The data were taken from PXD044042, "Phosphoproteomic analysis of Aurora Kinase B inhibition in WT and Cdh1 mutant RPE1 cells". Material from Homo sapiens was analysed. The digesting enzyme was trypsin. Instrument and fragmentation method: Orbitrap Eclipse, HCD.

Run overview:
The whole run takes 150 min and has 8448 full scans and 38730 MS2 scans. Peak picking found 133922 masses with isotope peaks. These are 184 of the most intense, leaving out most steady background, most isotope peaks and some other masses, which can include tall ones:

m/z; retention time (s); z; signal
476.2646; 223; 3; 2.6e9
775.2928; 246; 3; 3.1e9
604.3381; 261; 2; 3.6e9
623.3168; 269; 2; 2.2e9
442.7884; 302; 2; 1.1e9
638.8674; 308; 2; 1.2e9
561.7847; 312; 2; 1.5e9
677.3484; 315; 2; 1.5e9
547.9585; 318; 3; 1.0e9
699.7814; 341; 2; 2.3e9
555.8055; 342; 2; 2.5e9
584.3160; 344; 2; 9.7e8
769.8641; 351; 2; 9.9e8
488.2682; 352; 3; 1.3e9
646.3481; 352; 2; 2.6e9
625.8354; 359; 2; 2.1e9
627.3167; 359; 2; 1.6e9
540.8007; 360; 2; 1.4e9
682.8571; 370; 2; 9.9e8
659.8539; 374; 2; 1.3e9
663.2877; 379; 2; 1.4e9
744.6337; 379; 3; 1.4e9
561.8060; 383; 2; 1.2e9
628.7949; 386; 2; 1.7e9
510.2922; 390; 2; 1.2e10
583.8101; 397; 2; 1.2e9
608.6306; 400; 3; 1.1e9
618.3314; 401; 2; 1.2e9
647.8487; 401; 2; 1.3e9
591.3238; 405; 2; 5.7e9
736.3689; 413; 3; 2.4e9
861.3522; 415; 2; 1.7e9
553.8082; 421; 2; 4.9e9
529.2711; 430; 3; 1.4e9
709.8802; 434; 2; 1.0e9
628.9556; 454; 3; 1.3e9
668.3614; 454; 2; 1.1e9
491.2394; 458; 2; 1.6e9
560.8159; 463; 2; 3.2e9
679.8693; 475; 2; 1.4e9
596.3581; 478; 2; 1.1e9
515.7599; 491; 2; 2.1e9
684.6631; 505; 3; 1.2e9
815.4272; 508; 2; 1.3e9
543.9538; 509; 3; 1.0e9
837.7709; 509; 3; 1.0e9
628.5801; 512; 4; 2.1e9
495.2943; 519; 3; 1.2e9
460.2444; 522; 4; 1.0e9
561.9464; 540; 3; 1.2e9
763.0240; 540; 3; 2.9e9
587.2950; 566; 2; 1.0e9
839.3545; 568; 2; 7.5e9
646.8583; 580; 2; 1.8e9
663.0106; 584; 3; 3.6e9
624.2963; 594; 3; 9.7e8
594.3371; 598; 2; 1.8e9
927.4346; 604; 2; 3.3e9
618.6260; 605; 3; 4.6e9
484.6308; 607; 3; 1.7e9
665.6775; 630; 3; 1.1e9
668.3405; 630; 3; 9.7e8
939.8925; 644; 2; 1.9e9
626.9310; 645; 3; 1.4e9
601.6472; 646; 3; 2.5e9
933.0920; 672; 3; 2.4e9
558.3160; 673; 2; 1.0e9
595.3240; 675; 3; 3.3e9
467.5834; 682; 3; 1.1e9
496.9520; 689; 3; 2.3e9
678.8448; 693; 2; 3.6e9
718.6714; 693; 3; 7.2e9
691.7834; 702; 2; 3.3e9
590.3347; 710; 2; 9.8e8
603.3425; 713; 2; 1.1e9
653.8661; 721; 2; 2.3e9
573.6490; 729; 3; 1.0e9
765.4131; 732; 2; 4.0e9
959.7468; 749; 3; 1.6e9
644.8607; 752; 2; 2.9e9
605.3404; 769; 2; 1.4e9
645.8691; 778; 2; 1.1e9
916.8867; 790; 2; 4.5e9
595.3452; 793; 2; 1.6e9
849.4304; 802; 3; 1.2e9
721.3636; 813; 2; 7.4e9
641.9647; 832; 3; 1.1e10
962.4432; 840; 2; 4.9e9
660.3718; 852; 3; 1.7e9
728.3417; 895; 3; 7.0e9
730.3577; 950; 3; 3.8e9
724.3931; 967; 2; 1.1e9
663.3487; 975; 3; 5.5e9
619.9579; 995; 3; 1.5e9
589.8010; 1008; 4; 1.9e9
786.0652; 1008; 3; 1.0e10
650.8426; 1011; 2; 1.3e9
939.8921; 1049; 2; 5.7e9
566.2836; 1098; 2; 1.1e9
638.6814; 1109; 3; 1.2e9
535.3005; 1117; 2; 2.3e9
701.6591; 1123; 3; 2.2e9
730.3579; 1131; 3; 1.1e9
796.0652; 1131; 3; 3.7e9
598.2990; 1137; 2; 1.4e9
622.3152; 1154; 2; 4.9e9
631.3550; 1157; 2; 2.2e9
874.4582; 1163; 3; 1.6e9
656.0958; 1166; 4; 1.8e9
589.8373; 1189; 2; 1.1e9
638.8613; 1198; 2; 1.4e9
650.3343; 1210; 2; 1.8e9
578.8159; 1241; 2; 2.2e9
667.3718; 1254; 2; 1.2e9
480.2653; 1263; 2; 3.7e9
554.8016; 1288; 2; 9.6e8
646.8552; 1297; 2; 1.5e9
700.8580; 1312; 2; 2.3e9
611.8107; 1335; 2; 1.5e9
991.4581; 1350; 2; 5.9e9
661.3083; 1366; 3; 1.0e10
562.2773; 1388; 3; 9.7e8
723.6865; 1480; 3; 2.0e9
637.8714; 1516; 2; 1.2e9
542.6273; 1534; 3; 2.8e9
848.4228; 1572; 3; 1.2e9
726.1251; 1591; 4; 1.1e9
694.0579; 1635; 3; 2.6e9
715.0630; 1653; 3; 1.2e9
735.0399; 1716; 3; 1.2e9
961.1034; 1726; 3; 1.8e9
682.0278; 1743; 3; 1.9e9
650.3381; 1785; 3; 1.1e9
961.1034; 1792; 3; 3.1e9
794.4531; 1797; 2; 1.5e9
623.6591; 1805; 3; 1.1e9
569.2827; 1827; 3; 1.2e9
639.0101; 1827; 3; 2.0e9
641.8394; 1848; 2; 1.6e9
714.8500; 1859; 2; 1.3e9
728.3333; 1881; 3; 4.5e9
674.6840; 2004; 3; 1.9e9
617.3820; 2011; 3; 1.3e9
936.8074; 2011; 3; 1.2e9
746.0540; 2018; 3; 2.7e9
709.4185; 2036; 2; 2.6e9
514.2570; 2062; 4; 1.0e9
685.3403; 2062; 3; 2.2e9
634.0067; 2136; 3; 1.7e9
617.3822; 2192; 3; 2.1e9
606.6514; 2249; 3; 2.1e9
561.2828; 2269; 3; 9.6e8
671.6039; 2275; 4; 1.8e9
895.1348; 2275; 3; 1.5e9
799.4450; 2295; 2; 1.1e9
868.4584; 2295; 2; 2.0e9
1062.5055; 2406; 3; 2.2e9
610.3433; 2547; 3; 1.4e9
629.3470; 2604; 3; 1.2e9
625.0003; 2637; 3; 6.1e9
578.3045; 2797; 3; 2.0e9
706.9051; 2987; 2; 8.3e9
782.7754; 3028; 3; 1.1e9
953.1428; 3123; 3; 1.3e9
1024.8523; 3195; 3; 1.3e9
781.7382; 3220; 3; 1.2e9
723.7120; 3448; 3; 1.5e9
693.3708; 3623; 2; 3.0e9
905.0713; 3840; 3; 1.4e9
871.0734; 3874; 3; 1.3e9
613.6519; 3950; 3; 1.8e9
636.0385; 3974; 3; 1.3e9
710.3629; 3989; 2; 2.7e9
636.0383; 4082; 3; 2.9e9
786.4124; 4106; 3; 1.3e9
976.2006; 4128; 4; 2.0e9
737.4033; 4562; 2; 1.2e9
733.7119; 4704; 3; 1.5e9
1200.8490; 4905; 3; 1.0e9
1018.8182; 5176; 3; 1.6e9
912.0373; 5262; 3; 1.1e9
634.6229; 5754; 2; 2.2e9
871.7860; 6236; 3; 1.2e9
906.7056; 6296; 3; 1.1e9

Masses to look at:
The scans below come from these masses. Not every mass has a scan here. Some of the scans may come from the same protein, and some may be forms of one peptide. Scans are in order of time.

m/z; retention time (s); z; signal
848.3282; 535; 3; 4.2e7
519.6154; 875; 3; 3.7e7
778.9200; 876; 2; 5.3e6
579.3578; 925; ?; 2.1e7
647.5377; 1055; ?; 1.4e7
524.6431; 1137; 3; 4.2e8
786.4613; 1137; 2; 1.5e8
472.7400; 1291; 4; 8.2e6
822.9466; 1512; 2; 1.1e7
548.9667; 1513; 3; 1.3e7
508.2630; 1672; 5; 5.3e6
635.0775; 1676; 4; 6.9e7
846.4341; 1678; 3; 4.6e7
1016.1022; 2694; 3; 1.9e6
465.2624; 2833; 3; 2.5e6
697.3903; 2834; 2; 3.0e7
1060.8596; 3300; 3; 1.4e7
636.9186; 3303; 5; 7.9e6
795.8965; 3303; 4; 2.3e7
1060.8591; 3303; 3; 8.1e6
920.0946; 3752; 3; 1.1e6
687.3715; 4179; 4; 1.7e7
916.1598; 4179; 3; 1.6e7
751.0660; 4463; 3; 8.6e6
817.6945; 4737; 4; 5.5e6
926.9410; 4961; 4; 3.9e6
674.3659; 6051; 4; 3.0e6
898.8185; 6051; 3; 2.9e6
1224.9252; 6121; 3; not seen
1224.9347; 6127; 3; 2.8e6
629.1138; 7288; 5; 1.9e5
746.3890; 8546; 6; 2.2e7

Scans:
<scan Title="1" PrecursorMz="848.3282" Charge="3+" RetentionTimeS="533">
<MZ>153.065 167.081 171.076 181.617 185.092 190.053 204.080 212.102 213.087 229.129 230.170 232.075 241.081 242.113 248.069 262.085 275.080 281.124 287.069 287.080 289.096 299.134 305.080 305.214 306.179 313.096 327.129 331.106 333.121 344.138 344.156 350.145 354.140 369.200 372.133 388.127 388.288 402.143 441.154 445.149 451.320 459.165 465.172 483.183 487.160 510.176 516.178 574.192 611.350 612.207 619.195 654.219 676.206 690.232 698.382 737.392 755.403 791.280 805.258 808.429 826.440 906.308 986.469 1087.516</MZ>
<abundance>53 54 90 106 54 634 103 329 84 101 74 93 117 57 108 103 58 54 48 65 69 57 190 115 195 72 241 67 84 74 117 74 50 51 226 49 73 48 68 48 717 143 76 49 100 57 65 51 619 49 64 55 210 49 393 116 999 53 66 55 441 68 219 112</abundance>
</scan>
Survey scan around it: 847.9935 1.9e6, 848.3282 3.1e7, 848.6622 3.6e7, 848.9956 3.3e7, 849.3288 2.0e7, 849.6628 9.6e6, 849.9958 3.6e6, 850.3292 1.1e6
Labelled peaks:
185.092,int. DP-CO
190.053,b1
204.080,int. C[+57.0215]A-CO
212.102,int. PN
213.087,int. DP
232.075,int. C[+57.0215]A
241.081,b2-CH4SO
248.069,int. C[+57.0215]S
262.085,int. C[+57.0215]T
275.080,int. NC[+57.0215]
287.069,b2-H2O
289.096,int. C[+57.0215]AG
305.080,b2
305.214,tag ion
306.179,y2^2
327.129,int. DPN
333.121,int. C[+57.0215]AT
369.200,y4-H2O^2
372.133,int. PNC[+57.0215]
451.320,y1
459.165,int. PNC[+57.0215]S
487.160,int. DPNC[+57.0215]
516.178,b4
611.350,y2
612.207,b5-CH4SO
619.195,int. PNC[+57.0215]SC[+57.0215]
676.206,b5
690.232,int. PNC[+57.0215]SC[+57.0215]A
698.382,y3
737.392,y4-H2O
755.403,y4
808.429,y5-H2O
826.440,y5
986.469,y6
1087.516,y7
Assignment: [+42.0106]-M[+15.9949]DPNC[+57.0215]SC[+57.0215]ATGGSC[+57.0215]TC[+57.0215]AGSC[+57.0215]K[+304.2071] (secure)
From: Metallothionein-1E (MT1E, P04732)

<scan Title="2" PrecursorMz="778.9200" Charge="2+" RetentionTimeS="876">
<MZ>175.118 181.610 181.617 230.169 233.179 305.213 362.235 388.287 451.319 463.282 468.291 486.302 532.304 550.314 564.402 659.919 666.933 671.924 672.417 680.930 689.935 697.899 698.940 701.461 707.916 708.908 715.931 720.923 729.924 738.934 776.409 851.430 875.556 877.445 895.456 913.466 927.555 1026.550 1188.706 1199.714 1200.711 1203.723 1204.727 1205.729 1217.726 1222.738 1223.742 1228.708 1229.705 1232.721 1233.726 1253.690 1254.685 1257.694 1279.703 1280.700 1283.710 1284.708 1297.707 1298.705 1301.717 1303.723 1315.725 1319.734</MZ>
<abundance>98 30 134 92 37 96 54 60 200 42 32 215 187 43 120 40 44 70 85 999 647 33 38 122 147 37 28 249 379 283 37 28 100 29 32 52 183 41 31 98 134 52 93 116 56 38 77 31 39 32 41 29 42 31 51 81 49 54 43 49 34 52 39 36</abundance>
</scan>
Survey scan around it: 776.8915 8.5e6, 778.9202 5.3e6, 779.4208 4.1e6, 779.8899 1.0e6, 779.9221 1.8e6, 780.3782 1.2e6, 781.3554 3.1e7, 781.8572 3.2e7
Labelled peaks:
305.213,tag ion
362.235,b1
451.319,y1
463.282,b2
532.304,b3-H3PO4
564.402,y2
701.461,y3
729.924,precursor-H3PO4^2
895.456,b6-H3PO4
927.555,y5
Assignment: [+304.2071]-GTS[+79.9663]PEHLK[+304.2071] (secure)
From: Coiled-coil domain-containing protein 85A (CCDC85A, Q96PX6)

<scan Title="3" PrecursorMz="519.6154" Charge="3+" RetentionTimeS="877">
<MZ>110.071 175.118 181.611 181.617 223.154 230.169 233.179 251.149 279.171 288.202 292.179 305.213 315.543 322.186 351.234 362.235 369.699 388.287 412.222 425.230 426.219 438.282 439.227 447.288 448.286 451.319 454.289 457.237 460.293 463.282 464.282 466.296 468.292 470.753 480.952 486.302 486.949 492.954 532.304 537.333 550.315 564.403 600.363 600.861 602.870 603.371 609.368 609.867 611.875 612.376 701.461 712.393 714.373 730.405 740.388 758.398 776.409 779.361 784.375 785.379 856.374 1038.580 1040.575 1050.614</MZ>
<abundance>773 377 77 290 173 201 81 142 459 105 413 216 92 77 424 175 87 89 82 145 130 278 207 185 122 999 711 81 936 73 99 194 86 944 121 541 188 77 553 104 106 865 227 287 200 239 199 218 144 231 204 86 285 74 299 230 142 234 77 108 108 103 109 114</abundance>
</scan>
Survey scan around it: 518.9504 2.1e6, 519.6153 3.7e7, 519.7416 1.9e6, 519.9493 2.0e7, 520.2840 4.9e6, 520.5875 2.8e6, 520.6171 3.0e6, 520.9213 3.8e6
The same neutral mass as scan 2, at another charge and at about the same time. The peaks in common include scan 2's b1, b2, y1, y2 and y3.
Labelled peaks:
110.071,imm. H
305.213,tag ion
351.234,y3^2
362.235,b1
451.319,y1
463.282,b2
464.282,y5^2
532.304,b3-H3PO4
564.403,y2
701.461,y3
758.398,b5-H3PO4
856.374,b5
Assignment: [+304.2071]-GTS[+79.9663]PEHLK[+304.2071] (secure)
From: Coiled-coil domain-containing protein 85A (CCDC85A, Q96PX6)

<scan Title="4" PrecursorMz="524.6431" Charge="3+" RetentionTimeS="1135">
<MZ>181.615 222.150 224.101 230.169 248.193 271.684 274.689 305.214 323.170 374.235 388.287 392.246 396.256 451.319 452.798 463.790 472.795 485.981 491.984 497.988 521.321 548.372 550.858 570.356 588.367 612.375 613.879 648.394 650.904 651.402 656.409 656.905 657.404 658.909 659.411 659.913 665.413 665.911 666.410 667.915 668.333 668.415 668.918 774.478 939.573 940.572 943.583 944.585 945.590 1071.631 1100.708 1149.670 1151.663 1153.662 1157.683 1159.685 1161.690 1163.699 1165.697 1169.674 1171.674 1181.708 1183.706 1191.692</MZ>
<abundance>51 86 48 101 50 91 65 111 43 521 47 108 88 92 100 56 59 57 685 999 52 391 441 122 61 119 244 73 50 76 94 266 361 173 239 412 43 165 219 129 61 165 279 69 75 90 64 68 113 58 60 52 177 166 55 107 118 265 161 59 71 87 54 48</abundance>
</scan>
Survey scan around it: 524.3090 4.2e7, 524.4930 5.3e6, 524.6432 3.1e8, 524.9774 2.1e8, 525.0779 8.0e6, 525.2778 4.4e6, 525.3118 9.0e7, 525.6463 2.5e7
Labelled peaks:
305.214,tag ion
452.798,y5^2
491.984,precursor-H3PO4^3
550.858,y7^2
570.356,b3-H3PO4
668.333,b3
1100.708,y7
Assignment: [+304.2071]-S[+79.9663]PVK[+304.2071]TVPR (probable)
From: Protein TASOR 2 (TASOR2, Q5VWN6)

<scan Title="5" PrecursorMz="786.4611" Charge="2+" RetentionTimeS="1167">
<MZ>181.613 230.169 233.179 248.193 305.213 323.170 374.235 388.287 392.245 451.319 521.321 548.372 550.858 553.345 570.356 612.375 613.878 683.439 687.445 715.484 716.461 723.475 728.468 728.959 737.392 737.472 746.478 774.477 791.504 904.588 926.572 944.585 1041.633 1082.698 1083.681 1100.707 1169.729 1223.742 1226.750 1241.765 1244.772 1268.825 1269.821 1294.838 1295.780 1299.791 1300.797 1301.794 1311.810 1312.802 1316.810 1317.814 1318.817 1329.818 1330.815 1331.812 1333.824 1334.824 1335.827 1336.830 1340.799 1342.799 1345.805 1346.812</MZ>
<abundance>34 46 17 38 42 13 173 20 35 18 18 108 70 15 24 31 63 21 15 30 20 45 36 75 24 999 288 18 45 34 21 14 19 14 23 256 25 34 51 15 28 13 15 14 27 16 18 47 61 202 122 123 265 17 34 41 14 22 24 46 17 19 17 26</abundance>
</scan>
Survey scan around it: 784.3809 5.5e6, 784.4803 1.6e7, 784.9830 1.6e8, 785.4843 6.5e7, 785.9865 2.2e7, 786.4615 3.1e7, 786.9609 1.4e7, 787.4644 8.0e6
Labelled peaks:
305.213,tag ion
550.858,y7^2
570.356,b3-H3PO4
737.472,precursor-H3PO4^2
904.588,y5
1082.698,y7-H2O
1083.681,y7-NH3
1100.707,y7
Assignment: [+304.2071]-S[+79.9663]PVK[+304.2071]TVPR (probable)
From: Protein TASOR 2 (TASOR2, Q5VWN6)

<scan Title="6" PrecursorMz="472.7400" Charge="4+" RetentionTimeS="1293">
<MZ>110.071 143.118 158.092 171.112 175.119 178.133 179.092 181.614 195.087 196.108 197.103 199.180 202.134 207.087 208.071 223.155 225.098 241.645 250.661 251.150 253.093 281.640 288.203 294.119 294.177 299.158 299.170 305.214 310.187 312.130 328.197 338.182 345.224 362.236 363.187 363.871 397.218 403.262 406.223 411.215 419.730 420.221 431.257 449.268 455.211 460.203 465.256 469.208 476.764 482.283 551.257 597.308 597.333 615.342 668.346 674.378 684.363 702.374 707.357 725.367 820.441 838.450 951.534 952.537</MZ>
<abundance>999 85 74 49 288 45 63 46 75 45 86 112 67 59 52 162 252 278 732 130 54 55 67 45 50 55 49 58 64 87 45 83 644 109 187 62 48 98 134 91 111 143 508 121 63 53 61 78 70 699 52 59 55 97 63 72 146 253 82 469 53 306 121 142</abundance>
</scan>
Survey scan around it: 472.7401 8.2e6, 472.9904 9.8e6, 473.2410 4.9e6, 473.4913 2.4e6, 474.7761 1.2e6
Labelled peaks:
110.071,imm. H
143.118,int. LG-CO
158.092,y1-NH3
171.112,int. LG
175.119,y1
195.087,int. HG
197.103,int. SH-CO
207.087,int. SH-H2O
223.155,int. HL-CO
225.098,int. SH
241.645,y4^2
251.150,int. HL
253.093,int. DH
288.203,y2
299.158,y5^2
305.214,tag ion
328.197,y3-NH3
338.182,int. SHL
345.224,y3
362.236,b1
363.187,y7^2
411.215,y8-NH3^2
419.730,y8^2
420.221,b6-H3PO4^2
431.257,b2-H2O
449.268,b2
460.203,b6-H2O^2
465.256,y4-NH3
469.208,b6^2
476.764,b7-H3PO4^2
482.283,y4
597.308,y5
597.333,b10-H3PO4^2
615.342,b4-H3PO4
668.346,y6
702.374,b5-H3PO4
707.357,y7-H2O
725.367,y7
820.441,y8-H2O
838.450,y8
951.534,y9
952.537,y9 13C
Assignment: [+304.2071]-GSPS[+79.9663]SHLLGADHGLR (uncertain) or [+304.2071]-GSPSS[+79.9663]HLLGADHGLR (outside chance) or [+304.2071]-GS[+79.9663]PSSHLLGADHGLR (outside chance)
From: Pre-mRNA-processing factor 40 homolog B (PRPF40B, Q6NWY9)

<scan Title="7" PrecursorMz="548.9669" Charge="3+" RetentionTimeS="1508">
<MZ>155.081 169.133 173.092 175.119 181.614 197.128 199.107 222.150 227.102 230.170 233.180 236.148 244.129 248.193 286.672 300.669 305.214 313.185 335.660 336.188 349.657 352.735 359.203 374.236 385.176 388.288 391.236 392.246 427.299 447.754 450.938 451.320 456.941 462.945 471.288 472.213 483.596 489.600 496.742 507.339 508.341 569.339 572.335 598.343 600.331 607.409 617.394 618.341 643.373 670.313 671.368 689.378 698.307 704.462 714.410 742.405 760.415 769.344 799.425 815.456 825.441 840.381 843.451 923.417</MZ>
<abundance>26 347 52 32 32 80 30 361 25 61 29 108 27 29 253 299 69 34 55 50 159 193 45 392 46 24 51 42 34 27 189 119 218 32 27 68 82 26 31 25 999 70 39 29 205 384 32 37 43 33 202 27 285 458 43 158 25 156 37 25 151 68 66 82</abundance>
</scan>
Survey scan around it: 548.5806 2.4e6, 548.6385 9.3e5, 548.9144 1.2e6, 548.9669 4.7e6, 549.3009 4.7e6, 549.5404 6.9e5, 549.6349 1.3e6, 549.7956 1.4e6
Labelled peaks:
155.081,int. AT-H2O
169.133,int. PV-CO
173.092,int. AT
197.128,int. PV
199.107,int. TP
227.102,int. PE
244.129,int. AAT
305.214,tag ion
352.735,y4^2
451.320,y1
471.288,b2-H3PO4
472.213,b1
508.341,y2
600.331,b3-H3PO4
607.409,y3
670.313,a3
671.368,b4-H3PO4
698.307,b3
704.462,y4
742.405,b5-H3PO4
769.344,b4
840.381,b5
843.451,b6-H3PO4
923.417,b6-H2O
Assignment: [+304.2071]-S[+79.9663]PEAATPVGK[+304.2071] (secure)
From: Protein TASOR 2 (TASOR2, Q5VWN6)

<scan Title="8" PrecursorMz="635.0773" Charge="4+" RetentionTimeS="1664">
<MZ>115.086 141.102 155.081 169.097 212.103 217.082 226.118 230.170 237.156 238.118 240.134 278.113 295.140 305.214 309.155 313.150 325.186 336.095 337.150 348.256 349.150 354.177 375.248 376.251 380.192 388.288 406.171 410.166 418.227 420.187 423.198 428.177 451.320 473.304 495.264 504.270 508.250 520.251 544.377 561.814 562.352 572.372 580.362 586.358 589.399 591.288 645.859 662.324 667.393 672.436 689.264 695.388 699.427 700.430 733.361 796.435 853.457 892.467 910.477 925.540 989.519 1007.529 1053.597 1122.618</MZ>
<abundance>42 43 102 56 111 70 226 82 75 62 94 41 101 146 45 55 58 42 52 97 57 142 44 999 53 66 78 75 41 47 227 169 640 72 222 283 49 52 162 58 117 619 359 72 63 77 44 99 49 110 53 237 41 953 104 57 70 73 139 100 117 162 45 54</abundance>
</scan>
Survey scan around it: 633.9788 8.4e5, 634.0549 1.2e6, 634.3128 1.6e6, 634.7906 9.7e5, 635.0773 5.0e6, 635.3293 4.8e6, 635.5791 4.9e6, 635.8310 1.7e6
Labelled peaks:
141.102,int. PA-CO
155.081,int. PG
169.097,int. PA
212.103,int. PGG
217.082,int. TD
226.118,int. QP
240.134,int. PAA
305.214,tag ion
313.150,int. PGGT
325.186,int. PVQ
336.095,int. S[+79.9663]PA
348.256,a1
354.177,int. QPQ
376.251,b1
418.227,y5-H2O^2
428.177,int. PGGTD
451.320,y1
473.304,b2
495.264,y7-H2O^2
504.270,y7^2
544.377,a3
562.352,y2-H2O
572.372,b3
580.362,y2
672.436,a4
689.264,int. PQQS[+79.9663]PA
695.388,y3
700.430,b4
796.435,y4
853.457,y5
892.467,y6-H2O
910.477,y6
925.540,b6
989.519,y7-H2O
1007.529,y7
1053.597,b7
1122.618,b8-H3PO4
Assignment: [+304.2071]-APVQPQQS[+79.9663]PAAAPGGTDEK[+304.2071] (secure)
From: 26S proteasome non-ATPase regulatory subunit 2 (PSMD2, Q13200)

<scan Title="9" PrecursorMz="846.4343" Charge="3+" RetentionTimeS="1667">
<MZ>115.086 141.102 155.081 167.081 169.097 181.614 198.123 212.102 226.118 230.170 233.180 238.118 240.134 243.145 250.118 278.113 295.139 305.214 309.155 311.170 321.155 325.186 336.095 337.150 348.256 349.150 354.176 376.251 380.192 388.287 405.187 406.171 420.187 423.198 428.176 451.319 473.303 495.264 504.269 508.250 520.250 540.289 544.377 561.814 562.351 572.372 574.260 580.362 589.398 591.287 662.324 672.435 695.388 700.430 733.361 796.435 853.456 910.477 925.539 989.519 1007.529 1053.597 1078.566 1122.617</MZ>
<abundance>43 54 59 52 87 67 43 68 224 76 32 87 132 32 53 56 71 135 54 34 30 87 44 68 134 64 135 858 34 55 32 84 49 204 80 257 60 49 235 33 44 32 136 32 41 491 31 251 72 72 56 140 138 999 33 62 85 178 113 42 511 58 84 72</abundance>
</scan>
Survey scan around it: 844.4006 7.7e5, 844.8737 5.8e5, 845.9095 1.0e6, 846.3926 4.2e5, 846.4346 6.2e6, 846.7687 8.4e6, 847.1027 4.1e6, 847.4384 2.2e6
Same neutral mass as scan 8, at another charge and at about the same time. Recurring here: that scan's y1, y2, y3, y4, y5, y6, y7 and y7^2.
Labelled peaks:
141.102,int. PA-CO
155.081,int. PG
169.097,int. PA
198.123,int. QP-CO
212.102,int. PGG
226.118,int. QP
240.134,int. PAA
305.214,tag ion
311.170,int. PAAA
325.186,int. PVQ
336.095,int. S[+79.9663]PA
348.256,a1
354.176,int. QPQ
376.251,b1
428.176,int. PGGTD
451.319,y1
473.303,b2
495.264,y7-H2O^2
504.269,y7^2
544.377,a3
562.351,y2-H2O
572.372,b3
580.362,y2
672.435,a4
695.388,y3
700.430,b4
796.435,y4
853.456,y5
910.477,y6
925.539,b6
989.519,y7-H2O
1007.529,y7
1053.597,b7
1078.566,y8
1122.617,b8-H3PO4
Assignment: [+304.2071]-APVQPQQS[+79.9663]PAAAPGGTDEK[+304.2071] (secure)
From: 26S proteasome non-ATPase regulatory subunit 2 (PSMD2, Q13200)

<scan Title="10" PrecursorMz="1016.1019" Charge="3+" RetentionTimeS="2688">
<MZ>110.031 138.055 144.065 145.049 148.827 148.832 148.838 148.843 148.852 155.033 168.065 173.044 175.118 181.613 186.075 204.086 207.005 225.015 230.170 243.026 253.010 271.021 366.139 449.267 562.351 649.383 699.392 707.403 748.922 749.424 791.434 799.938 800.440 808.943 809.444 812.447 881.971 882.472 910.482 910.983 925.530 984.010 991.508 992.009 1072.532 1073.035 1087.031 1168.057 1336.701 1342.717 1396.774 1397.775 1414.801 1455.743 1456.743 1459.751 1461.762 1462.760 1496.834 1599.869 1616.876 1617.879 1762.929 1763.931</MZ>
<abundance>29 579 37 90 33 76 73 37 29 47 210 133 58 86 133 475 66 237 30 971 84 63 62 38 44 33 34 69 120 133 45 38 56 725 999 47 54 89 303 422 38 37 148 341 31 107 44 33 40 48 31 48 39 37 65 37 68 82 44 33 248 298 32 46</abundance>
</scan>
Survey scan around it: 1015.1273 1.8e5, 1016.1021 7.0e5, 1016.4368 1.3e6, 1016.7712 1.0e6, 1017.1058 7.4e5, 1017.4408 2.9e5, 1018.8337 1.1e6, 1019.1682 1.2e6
Labelled peaks: no assignments
Assignment: unknown

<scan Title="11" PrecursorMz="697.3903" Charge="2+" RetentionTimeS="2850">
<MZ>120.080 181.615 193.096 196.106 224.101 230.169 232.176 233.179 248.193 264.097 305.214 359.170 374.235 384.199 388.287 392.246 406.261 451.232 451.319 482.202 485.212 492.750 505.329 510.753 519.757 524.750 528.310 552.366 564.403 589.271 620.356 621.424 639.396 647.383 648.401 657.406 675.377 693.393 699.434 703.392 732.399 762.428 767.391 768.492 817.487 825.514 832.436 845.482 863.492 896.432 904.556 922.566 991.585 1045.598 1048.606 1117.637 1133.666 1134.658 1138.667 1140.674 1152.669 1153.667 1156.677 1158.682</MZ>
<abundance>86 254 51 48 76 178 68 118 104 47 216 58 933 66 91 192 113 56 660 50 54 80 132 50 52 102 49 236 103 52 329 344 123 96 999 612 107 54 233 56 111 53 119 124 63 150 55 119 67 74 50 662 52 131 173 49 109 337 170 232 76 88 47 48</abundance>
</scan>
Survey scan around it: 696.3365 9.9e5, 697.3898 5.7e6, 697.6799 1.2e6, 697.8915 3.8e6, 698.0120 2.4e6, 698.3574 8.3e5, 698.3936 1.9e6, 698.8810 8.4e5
Labelled peaks:
120.080,imm. F
305.214,tag ion
359.170,int. PGFG
451.319,y1
528.310,b3-H3PO4
564.403,y2
621.424,y3
648.401,precursor-H3PO4^2
675.377,b4-H3PO4
732.399,b5-H3PO4
768.492,y4
825.514,y5
845.482,b6-H3PO4
922.566,y6
Assignment: [+304.2071]-S[+79.9663]PGFGIK[+304.2071] (secure)
From: Pre-mRNA-processing factor 40 homolog B (PRPF40B, Q6NWY9)

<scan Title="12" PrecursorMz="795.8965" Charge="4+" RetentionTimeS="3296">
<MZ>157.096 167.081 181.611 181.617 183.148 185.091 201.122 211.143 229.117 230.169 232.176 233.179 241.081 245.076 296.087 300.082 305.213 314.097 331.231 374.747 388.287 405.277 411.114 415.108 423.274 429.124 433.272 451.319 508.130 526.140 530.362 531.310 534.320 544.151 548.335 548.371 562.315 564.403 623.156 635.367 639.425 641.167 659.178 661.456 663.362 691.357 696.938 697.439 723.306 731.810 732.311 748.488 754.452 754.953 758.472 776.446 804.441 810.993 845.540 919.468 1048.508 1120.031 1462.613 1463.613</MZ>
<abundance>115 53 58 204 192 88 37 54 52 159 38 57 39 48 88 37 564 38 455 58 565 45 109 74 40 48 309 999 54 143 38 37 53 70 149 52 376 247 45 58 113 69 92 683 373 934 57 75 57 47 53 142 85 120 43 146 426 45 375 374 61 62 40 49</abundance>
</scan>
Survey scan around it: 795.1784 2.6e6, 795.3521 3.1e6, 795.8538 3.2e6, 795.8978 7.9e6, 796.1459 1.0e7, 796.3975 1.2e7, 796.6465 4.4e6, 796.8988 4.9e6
Labelled peaks:
157.096,int. PS-CO
167.081,int. PS-H2O
183.148,int. PI-CO
185.091,int. PS
201.122,int. ID-CO
211.143,int. PI
229.117,int. ID
245.076,int. DE
305.213,tag ion
331.231,y3^2
374.747,y4^2
405.277,a1
423.274,y5^2
433.272,b1
451.319,y1
530.362,int. K[+304.2071]P
534.320,a2
548.335,int. DK[+304.2071]
562.315,b2
564.403,y2
639.425,y6^2
661.456,y3
663.362,a3
691.357,b3
696.938,y7^2
697.439,y7^2 13C
748.488,y4
754.452,y8^2
754.953,y8^2 13C
776.446,a4
804.441,b4
810.993,y9^2
845.540,y5
919.468,b5
1048.508,b6
1462.613,b10-H3PO4
1463.613,b10-H3PO4 13C
Assignment: [+304.2071]-QEEIDES[+79.9663]DDDLDDK[+304.2071]PSPIK[+304.2071] (secure)
From: Arf-GAP with SH3 domain, ANK repeat and PH domain-containing protein 1 (ASAP1, Q9ULH1)

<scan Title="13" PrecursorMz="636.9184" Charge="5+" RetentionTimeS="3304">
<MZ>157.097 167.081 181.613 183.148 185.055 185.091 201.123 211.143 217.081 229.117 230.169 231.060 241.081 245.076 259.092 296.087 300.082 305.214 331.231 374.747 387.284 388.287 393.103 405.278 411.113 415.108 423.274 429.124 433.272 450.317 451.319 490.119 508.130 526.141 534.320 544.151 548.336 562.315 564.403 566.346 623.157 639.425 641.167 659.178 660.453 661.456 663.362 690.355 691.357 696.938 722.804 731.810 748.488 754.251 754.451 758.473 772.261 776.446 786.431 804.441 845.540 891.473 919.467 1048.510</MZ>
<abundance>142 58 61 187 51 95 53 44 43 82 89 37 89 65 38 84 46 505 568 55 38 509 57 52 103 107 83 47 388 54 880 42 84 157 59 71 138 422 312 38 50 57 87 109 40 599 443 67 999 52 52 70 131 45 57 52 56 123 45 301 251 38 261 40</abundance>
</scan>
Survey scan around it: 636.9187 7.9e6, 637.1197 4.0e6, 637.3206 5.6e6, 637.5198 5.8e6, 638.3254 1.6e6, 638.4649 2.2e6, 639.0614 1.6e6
The same neutral mass as scan 12, at another charge and at about the same time. The peaks in common include scan 12's y3^2, y4, y4^2, y5, y5^2, y6^2, y7^2 and y8^2.
Labelled peaks:
157.097,int. PS-CO
167.081,int. PS-H2O
183.148,int. PI-CO
185.091,int. PS
201.123,int. ID-CO
211.143,int. PI
217.081,int. DE-CO
229.117,int. ID
231.060,int. DD
241.081,int. EE-H2O
245.076,int. DE
259.092,int. EE
305.214,tag ion
331.231,y3^2
374.747,y4^2
405.278,a1
423.274,y5^2
433.272,b1
451.319,y1
534.320,a2
548.336,int. DK[+304.2071]
562.315,b2
564.403,y2
639.425,y6^2
661.456,y3
663.362,a3
691.357,b3
696.938,y7^2
748.488,y4
754.451,y8^2
776.446,a4
786.431,b4-H2O
804.441,b4
845.540,y5
891.473,a5
919.467,b5
1048.510,b6
Assignment: [+304.2071]-QEEIDES[+79.9663]DDDLDDK[+304.2071]PSPIK[+304.2071] (secure)
From: Arf-GAP with SH3 domain, ANK repeat and PH domain-containing protein 1 (ASAP1, Q9ULH1)

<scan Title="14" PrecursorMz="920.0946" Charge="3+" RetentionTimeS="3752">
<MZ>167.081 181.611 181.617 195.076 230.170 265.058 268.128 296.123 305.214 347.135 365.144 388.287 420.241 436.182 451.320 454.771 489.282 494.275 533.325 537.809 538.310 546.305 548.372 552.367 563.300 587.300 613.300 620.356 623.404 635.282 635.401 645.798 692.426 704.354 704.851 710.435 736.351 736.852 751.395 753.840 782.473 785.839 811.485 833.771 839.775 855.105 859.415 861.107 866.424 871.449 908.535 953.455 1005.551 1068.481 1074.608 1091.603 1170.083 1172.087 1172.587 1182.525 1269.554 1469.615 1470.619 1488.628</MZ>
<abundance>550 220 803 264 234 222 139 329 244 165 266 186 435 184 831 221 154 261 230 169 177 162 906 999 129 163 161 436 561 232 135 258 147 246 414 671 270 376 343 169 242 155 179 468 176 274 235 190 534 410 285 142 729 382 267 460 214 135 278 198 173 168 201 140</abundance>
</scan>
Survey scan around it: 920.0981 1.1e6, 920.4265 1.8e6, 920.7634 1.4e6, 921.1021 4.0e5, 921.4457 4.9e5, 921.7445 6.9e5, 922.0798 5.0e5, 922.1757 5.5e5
Labelled peaks:
265.058,int. PS[+79.9663]
305.214,tag ion
420.241,b1
451.320,y1
454.771,y6^2
489.282,y7-H3PO4^2
533.325,b2
537.809,y8-H3PO4^2
538.310,y8-H3PO4^2 13C
552.367,y2
620.356,b3
623.404,y3
692.426,y4-H2O
710.435,y4
736.852,y11-NH3^2
751.395,b4
811.485,y5
866.424,b5
908.535,y6
953.455,b6
1068.481,b7
1074.608,y8-H3PO4
1172.587,y8
1182.525,b8
1269.554,b9
1469.615,b11-H2O
1470.619,b11-H2O 13C
Assignment: [+304.2071]-DLSMDSDNSMSVPS[+79.9663]PTSATK[+304.2071] (secure)
From: Poly(A) polymerase alpha (PAPOLA, P51003)

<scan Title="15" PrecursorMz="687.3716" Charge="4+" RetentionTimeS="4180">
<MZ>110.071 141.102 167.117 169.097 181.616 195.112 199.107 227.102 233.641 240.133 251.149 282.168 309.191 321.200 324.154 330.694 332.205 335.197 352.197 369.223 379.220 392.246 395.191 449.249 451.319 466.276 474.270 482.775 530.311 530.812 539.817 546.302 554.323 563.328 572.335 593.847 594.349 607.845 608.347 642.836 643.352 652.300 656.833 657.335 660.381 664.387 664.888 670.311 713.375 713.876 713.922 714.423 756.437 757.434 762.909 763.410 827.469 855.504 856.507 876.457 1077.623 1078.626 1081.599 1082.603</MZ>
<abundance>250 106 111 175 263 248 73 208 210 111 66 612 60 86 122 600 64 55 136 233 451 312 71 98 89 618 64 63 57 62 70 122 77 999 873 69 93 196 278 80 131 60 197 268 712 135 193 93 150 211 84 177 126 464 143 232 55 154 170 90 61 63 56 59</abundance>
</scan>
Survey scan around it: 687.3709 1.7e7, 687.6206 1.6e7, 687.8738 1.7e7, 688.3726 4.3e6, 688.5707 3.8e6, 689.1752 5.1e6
Labelled peaks:
110.071,imm. H
141.102,int. PA-CO
167.117,int. PP-CO
169.097,int. PA
195.112,int. PP
199.107,int. PT
227.102,int. PE
233.641,y4^2
240.133,int. PAA
251.149,int. LH
282.168,y5^2
324.154,int. PEP
330.694,y6^2
352.197,y3-NH3
369.223,y3
379.220,y7^2
392.246,b1
395.191,int. PEPA
449.249,y4-NH3
466.276,y4
546.302,y5-NH3
563.328,y5
572.335,b3-H3PO4
607.845,b9-H3PO4^2
608.347,b9-H3PO4^2 13C
643.352,y6-NH3
652.300,b3-H2O
656.833,b9^2
657.335,b9^2 13C
660.381,y6
664.387,b10-H3PO4^2
664.888,b10-H3PO4^2 13C
670.311,b3
713.375,b10^2
713.876,b10^2 13C
713.922,b11-H3PO4^2
757.434,y7
762.909,b11^2
763.410,b11^2 13C
1077.623,b8-H3PO4
1078.626,b8-H3PO4 13C
Assignment: [+304.2071]-SPT[+79.9663]PPPTLHLVPEPAAPPPPPPR (probable) or [+304.2071]-S[+79.9663]PTPPPTLHLVPEPAAPPPPPPR (outside chance)
From: BRD4-interacting chromatin-remodeling complex-associated protein (BICRA, Q9NZM4)

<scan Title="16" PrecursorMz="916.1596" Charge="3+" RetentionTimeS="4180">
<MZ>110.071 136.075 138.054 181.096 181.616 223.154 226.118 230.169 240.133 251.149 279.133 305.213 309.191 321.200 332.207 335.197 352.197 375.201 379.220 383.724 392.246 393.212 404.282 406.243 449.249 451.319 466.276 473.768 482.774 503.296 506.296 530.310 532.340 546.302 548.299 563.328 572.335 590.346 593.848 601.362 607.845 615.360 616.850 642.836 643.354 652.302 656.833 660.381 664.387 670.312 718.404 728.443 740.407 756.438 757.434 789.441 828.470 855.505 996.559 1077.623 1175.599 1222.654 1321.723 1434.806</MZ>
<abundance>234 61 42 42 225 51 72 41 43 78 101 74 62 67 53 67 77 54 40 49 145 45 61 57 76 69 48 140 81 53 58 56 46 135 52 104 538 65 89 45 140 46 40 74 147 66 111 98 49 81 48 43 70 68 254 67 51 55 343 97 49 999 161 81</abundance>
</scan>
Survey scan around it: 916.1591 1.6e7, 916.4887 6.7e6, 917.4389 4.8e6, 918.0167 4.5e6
Same neutral mass as scan 15, at another charge and at about the same time. Recurring here: scan 15's b1, b3, b9^2, y4, y5, y6, y7 and y7^2.
Labelled peaks:
110.071,imm. H
223.154,int. LH-CO
240.133,int. PAA
251.149,int. LH
305.213,tag ion
352.197,y3-NH3
379.220,y7^2
392.246,b1
393.212,int. PPPT
449.249,y4-NH3
466.276,y4
506.296,int. PPPTL
546.302,y5-NH3
563.328,y5
572.335,b3-H3PO4
607.845,b9-H3PO4^2
643.354,y6-NH3
652.302,b3-H2O
656.833,b9^2
660.381,y6
664.387,b10-H3PO4^2
670.312,b3
740.407,y7-NH3
757.434,y7
828.470,y8
996.559,y10
1077.623,b8-H3PO4
1175.599,b8
1222.654,y12
1321.723,y13
1434.806,y14
Assignment: [+304.2071]-SPT[+79.9663]PPPTLHLVPEPAAPPPPPPR (probable) or [+304.2071]-S[+79.9663]PTPPPTLHLVPEPAAPPPPPPR (outside chance)
From: BRD4-interacting chromatin-remodeling complex-associated protein (BICRA, Q9NZM4)

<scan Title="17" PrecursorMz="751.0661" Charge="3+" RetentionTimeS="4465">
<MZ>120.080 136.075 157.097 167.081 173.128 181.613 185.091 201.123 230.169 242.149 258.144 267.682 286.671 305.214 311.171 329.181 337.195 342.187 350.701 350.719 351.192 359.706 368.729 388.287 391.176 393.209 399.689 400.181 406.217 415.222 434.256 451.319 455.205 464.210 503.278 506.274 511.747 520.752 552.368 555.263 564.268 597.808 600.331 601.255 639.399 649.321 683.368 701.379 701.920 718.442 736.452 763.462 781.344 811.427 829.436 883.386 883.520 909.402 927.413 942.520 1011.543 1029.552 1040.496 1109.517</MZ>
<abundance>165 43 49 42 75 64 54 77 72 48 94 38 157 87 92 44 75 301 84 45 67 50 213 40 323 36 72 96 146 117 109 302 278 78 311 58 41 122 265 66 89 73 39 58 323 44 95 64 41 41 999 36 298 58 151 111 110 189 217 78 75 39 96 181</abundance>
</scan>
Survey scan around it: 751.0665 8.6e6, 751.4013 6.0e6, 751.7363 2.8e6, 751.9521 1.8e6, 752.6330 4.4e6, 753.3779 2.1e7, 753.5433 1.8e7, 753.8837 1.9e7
Labelled peaks:
120.080,imm. F
157.097,int. PS-CO
167.081,int. PS-H2O
173.128,int. IS-CO
185.091,int. PS
201.123,int. IS
242.149,int. QI
258.144,int. SIG
267.682,y2-H2O^2
305.214,tag ion
311.171,int. QIS-H2O
329.181,int. QIS
368.729,y4^2
434.256,b1
451.319,y1
503.278,b2-H3PO4
552.368,y2
600.331,b3-H3PO4
601.255,b2
639.399,y3
701.379,b4-H3PO4
718.442,y4-H2O
736.452,y4
781.344,b4-H2O
829.436,b5-H3PO4
883.520,y5
909.402,b5-H2O
927.413,b5
942.520,b6-H3PO4
1029.552,b7-H3PO4
1040.496,b6
1109.517,b7-H2O
Assignment: [+304.2071]-ES[+79.9663]PTQISIGAFPSTK[+304.2071] (secure)
From: Protein TASOR 2 (TASOR2, Q5VWN6)

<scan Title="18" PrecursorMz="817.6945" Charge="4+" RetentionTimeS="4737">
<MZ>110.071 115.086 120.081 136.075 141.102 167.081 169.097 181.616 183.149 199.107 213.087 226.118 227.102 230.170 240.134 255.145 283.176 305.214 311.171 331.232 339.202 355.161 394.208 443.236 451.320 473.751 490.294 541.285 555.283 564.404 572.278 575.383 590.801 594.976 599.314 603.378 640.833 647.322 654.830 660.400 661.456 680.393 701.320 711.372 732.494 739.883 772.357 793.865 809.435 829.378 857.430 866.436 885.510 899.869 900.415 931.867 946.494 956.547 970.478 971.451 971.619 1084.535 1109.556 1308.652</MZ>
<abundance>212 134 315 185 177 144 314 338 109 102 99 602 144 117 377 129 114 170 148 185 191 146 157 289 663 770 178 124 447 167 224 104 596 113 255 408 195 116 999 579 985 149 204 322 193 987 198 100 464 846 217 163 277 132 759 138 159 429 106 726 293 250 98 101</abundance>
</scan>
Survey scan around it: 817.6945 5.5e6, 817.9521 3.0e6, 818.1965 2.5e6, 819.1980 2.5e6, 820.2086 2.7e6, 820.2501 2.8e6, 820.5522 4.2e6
Labelled peaks:
240.134,int. APA
305.214,tag ion
311.171,int. PAAA
331.232,y3^2
339.202,int. PQI
394.208,int. PQAP
451.320,y1
490.294,b3
564.404,y2
575.383,a4
603.378,b4
660.400,b5
661.456,y3
732.494,y4
885.510,b7
956.547,b8
971.619,y7
Assignment: [+304.2071]-GAGLGPQAPDSQAS[+79.9663]PAPAPQIPAAAPLK[+304.2071] with an M+1 precursor (uncertain) or [+304.2071]-GAGLGPQAPDS[+79.9663]QASPAPAPQIPAAAPLK[+304.2071] with an M+1 precursor (outside chance)
From: BRD4-interacting chromatin-remodeling complex-associated protein (BICRA, Q9NZM4)

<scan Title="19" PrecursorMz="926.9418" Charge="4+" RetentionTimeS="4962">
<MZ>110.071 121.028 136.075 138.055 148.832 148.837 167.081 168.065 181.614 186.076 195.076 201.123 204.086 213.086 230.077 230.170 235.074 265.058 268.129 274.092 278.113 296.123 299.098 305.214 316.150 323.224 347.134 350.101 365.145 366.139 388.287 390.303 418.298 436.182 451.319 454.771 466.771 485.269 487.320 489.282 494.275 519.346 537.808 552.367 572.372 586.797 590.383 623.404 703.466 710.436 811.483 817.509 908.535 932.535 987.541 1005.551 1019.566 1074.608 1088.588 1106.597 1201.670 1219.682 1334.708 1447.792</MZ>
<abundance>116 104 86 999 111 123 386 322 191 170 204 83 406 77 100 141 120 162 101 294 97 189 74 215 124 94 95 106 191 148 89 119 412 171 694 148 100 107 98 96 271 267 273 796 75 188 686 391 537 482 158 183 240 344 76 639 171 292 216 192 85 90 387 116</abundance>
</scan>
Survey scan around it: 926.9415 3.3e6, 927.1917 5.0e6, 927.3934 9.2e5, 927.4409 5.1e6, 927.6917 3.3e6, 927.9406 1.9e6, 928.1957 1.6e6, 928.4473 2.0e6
Against scan 14, this peptide measures about 946.48 Da heavier. Shared peaks include that scan's y1, y2, y3, y4, y5, y6 and y6^2.
Labelled peaks:
201.123,int. SL
230.077,int. ND
235.074,int. SM[+15.9949]
265.058,int. PS[+79.9663]
305.214,tag ion
316.150,int. SLD
350.101,int. SM[+15.9949]D
390.303,a1
418.298,b1
451.319,y1
454.771,y6^2
489.282,y7-H3PO4^2
519.346,b2
537.808,y8-H3PO4^2
552.367,y2
572.372,b3-H2O
586.797,y8^2
590.383,b3
623.404,y3
703.466,b4
710.436,y4
811.483,y5
817.509,b5
908.535,y6
932.535,b6
1019.566,b7
1074.608,y8-H3PO4
1088.588,b8-H2O
1106.597,b8
1201.670,b9-H2O
1219.682,b9
1334.708,b10
1447.792,b11
Assignment: [+304.2071]-LTALNDSSLDLSM[+15.9949]DSDNSM[+15.9949]SVPS[+79.9663]PTSATK[+304.2071] (secure)
From: Poly(A) polymerase alpha (PAPOLA, P51003)

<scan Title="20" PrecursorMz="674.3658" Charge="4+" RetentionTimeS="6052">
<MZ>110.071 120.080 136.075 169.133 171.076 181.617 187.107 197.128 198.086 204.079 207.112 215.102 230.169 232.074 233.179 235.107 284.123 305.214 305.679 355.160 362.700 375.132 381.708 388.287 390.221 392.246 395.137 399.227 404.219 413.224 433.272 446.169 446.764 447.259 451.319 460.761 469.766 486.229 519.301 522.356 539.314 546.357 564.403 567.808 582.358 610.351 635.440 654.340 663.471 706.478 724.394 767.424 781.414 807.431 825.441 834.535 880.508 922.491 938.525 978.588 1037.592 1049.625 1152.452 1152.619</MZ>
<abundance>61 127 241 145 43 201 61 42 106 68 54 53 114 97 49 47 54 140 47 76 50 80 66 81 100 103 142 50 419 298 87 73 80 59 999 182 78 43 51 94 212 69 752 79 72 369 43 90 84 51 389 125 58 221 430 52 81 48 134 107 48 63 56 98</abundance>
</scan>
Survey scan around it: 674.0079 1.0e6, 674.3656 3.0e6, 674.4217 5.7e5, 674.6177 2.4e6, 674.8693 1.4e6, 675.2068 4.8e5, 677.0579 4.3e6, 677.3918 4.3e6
Labelled peaks:
120.080,imm. F
136.075,imm. Y
187.107,int. VD-CO
204.079,int. C[+57.0215]A-CO
207.112,int. AY-CO
215.102,int. VD
232.074,int. C[+57.0215]A
235.107,int. AY
305.214,tag ion
375.132,int. DVC[+57.0215]
392.246,b1
395.137,int. C[+57.0215]AY
446.169,int. DVC[+57.0215]A
451.319,y1
539.314,b2
564.403,y2
582.358,a3
610.351,b3
663.471,y3
724.394,b4
807.431,b5-H2O
825.441,b5
834.535,y5
938.525,b6
978.588,y7
1037.592,b7
1049.625,y8
1152.619,b8
Assignment: [+304.2071]-SFANTLVDVC[+57.0215]AYAGSGNVLK[+304.2071] (secure)
From: 26S proteasome non-ATPase regulatory subunit 2 (PSMD2, Q13200)

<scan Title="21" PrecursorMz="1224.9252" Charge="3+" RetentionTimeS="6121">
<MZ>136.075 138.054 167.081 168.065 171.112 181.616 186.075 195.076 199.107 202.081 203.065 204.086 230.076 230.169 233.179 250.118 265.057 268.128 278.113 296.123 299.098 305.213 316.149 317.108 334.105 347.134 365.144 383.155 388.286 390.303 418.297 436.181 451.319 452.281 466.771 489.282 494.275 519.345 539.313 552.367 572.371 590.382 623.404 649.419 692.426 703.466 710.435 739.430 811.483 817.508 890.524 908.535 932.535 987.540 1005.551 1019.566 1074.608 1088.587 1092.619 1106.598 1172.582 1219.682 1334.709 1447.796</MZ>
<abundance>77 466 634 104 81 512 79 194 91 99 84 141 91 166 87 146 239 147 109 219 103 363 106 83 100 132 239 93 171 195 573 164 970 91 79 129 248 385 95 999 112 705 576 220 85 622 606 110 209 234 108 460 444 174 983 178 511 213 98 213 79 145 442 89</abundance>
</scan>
Relative to scan 19, the neutral mass is about 31.98 Da lighter. Recurring here: that scan's b10, b11, y1, y2, y3, y4, y5 and y6.
Labelled peaks:
171.112,int. PT-CO
199.107,int. PT
202.081,int. NS
203.065,int. DS
230.076,int. ND
265.057,int. PS[+79.9663]
299.098,int. NDS-H2O
305.213,tag ion
316.149,int. SLD
317.108,int. NDS
334.105,int. SMD
390.303,a1
418.297,b1
451.319,y1
489.282,y7-H3PO4^2
519.345,b2
552.367,y2
572.371,b3-H2O
590.382,b3
623.404,y3
692.426,y4-H2O
703.466,b4
710.435,y4
811.483,y5
817.508,b5
890.524,y6-H2O
908.535,y6
932.535,b6
1019.566,b7
1074.608,y8-H3PO4
1088.587,b8-H2O
1106.598,b8
1172.582,y8
1219.682,b9
1334.709,b10
1447.796,b11
Assignment: [+304.2071]-LTALNDSSLDLSMDSDNSMSVPS[+79.9663]PTSATK[+304.2071] (probable)
From: Poly(A) polymerase alpha (PAPOLA, P51003)

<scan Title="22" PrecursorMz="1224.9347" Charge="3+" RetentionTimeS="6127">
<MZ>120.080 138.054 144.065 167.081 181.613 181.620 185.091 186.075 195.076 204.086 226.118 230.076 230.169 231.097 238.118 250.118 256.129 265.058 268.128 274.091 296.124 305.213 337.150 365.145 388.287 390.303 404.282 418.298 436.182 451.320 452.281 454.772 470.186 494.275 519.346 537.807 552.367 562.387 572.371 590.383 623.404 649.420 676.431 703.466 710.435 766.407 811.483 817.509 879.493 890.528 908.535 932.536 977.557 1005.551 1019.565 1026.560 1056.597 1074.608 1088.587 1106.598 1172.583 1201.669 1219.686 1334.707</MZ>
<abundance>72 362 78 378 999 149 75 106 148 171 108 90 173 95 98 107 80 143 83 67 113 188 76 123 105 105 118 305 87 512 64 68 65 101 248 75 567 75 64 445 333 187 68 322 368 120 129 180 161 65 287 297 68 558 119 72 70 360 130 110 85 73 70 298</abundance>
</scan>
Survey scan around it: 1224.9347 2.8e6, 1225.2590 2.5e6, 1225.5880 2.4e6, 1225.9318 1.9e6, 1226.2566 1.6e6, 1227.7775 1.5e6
The same precursor as scan 21 and at about the same time. Shared peaks include scan 21's b10, y1, y2, y3, y4, y5, y6 and y8.
Labelled peaks:
230.076,int. ND
265.058,int. PS[+79.9663]
305.213,tag ion
390.303,a1
418.298,b1
451.320,y1
454.772,y6^2
519.346,b2
537.807,y8-H3PO4^2
552.367,y2
562.387,a3
572.371,b3-H2O
590.383,b3
623.404,y3
703.466,b4
710.435,y4
811.483,y5
817.509,b5
890.528,y6-H2O
908.535,y6
932.536,b6
977.557,y7-H3PO4
1019.565,b7
1074.608,y8-H3PO4
1088.587,b8-H2O
1106.598,b8
1172.583,y8
1201.669,b9-H2O
1219.686,b9
1334.707,b10
Assignment: [+304.2071]-LTALNDSSLDLSMDSDNSMSVPS[+79.9663]PTSATK[+304.2071] (probable)
From: Poly(A) polymerase alpha (PAPOLA, P51003)

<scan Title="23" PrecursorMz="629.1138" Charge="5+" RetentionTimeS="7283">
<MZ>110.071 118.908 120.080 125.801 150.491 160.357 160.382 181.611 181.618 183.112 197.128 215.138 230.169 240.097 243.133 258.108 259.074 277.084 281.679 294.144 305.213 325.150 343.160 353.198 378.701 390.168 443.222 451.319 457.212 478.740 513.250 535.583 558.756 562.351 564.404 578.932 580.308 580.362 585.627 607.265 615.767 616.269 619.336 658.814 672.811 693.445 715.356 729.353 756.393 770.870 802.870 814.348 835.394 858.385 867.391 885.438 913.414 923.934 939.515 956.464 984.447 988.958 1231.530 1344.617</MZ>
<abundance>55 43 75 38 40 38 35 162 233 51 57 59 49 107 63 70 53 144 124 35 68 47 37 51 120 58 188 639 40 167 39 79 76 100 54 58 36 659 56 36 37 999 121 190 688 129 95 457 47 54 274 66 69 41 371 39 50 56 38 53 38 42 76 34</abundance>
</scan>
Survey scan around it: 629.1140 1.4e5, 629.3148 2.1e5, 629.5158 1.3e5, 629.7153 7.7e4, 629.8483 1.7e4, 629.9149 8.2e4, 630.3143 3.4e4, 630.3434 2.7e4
Labelled peaks:
110.071,imm. H
215.138,int. EI-CO
240.097,int. EQ-H2O
243.133,int. EI
258.108,int. EQ
259.074,int. M[+15.9949]E-H2O
277.084,int. M[+15.9949]E
281.679,y2-H2O^2
305.213,tag ion
343.160,int. QVD
378.701,b4^2
390.168,int. LM[+15.9949]E
443.222,b5^2
451.319,y1
478.740,b6^2
558.756,b7^2
562.351,y2-H2O
580.362,y2
607.265,b8-H2O^2
616.269,b8^2
619.336,b3
672.811,b9^2
693.445,y3
729.353,b10^2
756.393,b4
802.870,b11^2
858.385,b12-H2O^2
867.391,b12^2
885.438,b5
923.934,b13^2
939.515,y5
1231.530,b8
1344.617,b9
Assignment: [+304.2071]-NAEHEAC[+57.0215]DLLM[+15.9949]EIEQVDMLEK[+304.2071] (secure)
From: 26S proteasome non-ATPase regulatory subunit 2 (PSMD2, Q13200)

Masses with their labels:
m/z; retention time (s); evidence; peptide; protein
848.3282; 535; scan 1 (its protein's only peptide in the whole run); [+42.0106]-M[+15.9949]DPNC[+57.0215]SC[+57.0215]ATGGSC[+57.0215]TC[+57.0215]AGSC[+57.0215]K[+304.2071]; MT1E (rests on one peptide)
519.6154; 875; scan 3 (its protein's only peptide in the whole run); [+304.2071]-GTS[+79.9663]PEHLK[+304.2071]; CCDC85A (rests on one peptide)
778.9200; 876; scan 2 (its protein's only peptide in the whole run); [+304.2071]-GTS[+79.9663]PEHLK[+304.2071]; CCDC85A (rests on one peptide)
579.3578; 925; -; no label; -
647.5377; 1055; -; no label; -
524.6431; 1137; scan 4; [+304.2071]-S[+79.9663]PVK[+304.2071]TVPR; TASOR2
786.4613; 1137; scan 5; [+304.2071]-S[+79.9663]PVK[+304.2071]TVPR; TASOR2
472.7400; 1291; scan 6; [+304.2071]-GSPS[+79.9663]SHLLGADHGLR (site uncertain); PRPF40B
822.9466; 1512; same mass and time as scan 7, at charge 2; [+304.2071]-S[+79.9663]PEAATPVGK[+304.2071]; TASOR2
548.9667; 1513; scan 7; [+304.2071]-S[+79.9663]PEAATPVGK[+304.2071]; TASOR2
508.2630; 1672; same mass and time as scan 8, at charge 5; [+304.2071]-APVQPQQS[+79.9663]PAAAPGGTDEK[+304.2071]; PSMD2
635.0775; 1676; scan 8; [+304.2071]-APVQPQQS[+79.9663]PAAAPGGTDEK[+304.2071]; PSMD2
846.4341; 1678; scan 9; [+304.2071]-APVQPQQS[+79.9663]PAAAPGGTDEK[+304.2071]; PSMD2
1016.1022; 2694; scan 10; no label; -
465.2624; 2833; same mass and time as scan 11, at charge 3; [+304.2071]-S[+79.9663]PGFGIK[+304.2071]; PRPF40B
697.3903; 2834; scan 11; [+304.2071]-S[+79.9663]PGFGIK[+304.2071]; PRPF40B
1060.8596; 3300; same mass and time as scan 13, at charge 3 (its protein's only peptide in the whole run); [+304.2071]-QEEIDES[+79.9663]DDDLDDK[+304.2071]PSPIK[+304.2071]; ASAP1 (rests on one peptide)
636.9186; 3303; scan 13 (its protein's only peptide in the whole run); [+304.2071]-QEEIDES[+79.9663]DDDLDDK[+304.2071]PSPIK[+304.2071]; ASAP1 (rests on one peptide)
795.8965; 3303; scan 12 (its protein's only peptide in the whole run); [+304.2071]-QEEIDES[+79.9663]DDDLDDK[+304.2071]PSPIK[+304.2071]; ASAP1 (rests on one peptide)
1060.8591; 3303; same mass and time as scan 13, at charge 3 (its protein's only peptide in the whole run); [+304.2071]-QEEIDES[+79.9663]DDDLDDK[+304.2071]PSPIK[+304.2071]; ASAP1 (rests on one peptide)
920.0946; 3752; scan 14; [+304.2071]-DLSMDSDNSMSVPS[+79.9663]PTSATK[+304.2071]; PAPOLA
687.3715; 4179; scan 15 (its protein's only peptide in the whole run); [+304.2071]-SPT[+79.9663]PPPTLHLVPEPAAPPPPPPR (site uncertain); BICRA (rests on one peptide)
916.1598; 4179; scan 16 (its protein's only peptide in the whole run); [+304.2071]-SPT[+79.9663]PPPTLHLVPEPAAPPPPPPR (site uncertain); BICRA (rests on one peptide)
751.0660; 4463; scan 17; [+304.2071]-ES[+79.9663]PTQISIGAFPSTK[+304.2071]; TASOR2
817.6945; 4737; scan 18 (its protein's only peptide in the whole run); [+304.2071]-GAGLGPQAPDSQAS[+79.9663]PAPAPQIPAAAPLK[+304.2071] with an M+1 precursor (site uncertain); BICRA (rests on one peptide)
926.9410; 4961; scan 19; [+304.2071]-LTALNDSSLDLSM[+15.9949]DSDNSM[+15.9949]SVPS[+79.9663]PTSATK[+304.2071]; PAPOLA
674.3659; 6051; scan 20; [+304.2071]-SFANTLVDVC[+57.0215]AYAGSGNVLK[+304.2071]; PSMD2
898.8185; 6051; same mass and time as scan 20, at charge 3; [+304.2071]-SFANTLVDVC[+57.0215]AYAGSGNVLK[+304.2071]; PSMD2
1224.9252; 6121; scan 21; [+304.2071]-LTALNDSSLDLSMDSDNSMSVPS[+79.9663]PTSATK[+304.2071]; PAPOLA
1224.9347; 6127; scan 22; [+304.2071]-LTALNDSSLDLSMDSDNSMSVPS[+79.9663]PTSATK[+304.2071]; PAPOLA
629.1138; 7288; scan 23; [+304.2071]-NAEHEAC[+57.0215]DLLM[+15.9949]EIEQVDMLEK[+304.2071]; PSMD2
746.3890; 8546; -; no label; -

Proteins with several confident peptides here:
- Scans 4, 5, 7 and 17: 3 peptides of Protein TASOR 2 (TASOR2, Q5VWN6). These scans cover residues 444-451, 685-694 and 2008-2022 of its 2430 residues.
- Scans 6 and 11: 2 peptides of Pre-mRNA-processing factor 40 homolog B (PRPF40B, Q6NWY9). These scans cover residues 763-777 and 832-838 of its 871 residues.
- Scans 8, 9, 20 and 23: 3 peptides of 26S proteasome non-ATPase regulatory subunit 2 (PSMD2, Q13200). These scans cover residues 9-27, 199-219 and 589-608 of its 908 residues.
- Scans 14, 19, 21 and 22: 2 peptides of Poly(A) polymerase alpha (PAPOLA, P51003). These scans cover residues 515-543 of its 745 residues.
- Scans 15, 16 and 18: 2 peptides of BRD4-interacting chromatin-remodeling complex-associated protein (BICRA, Q9NZM4). These scans cover residues 742-769 and 919-941 of its 1560 residues.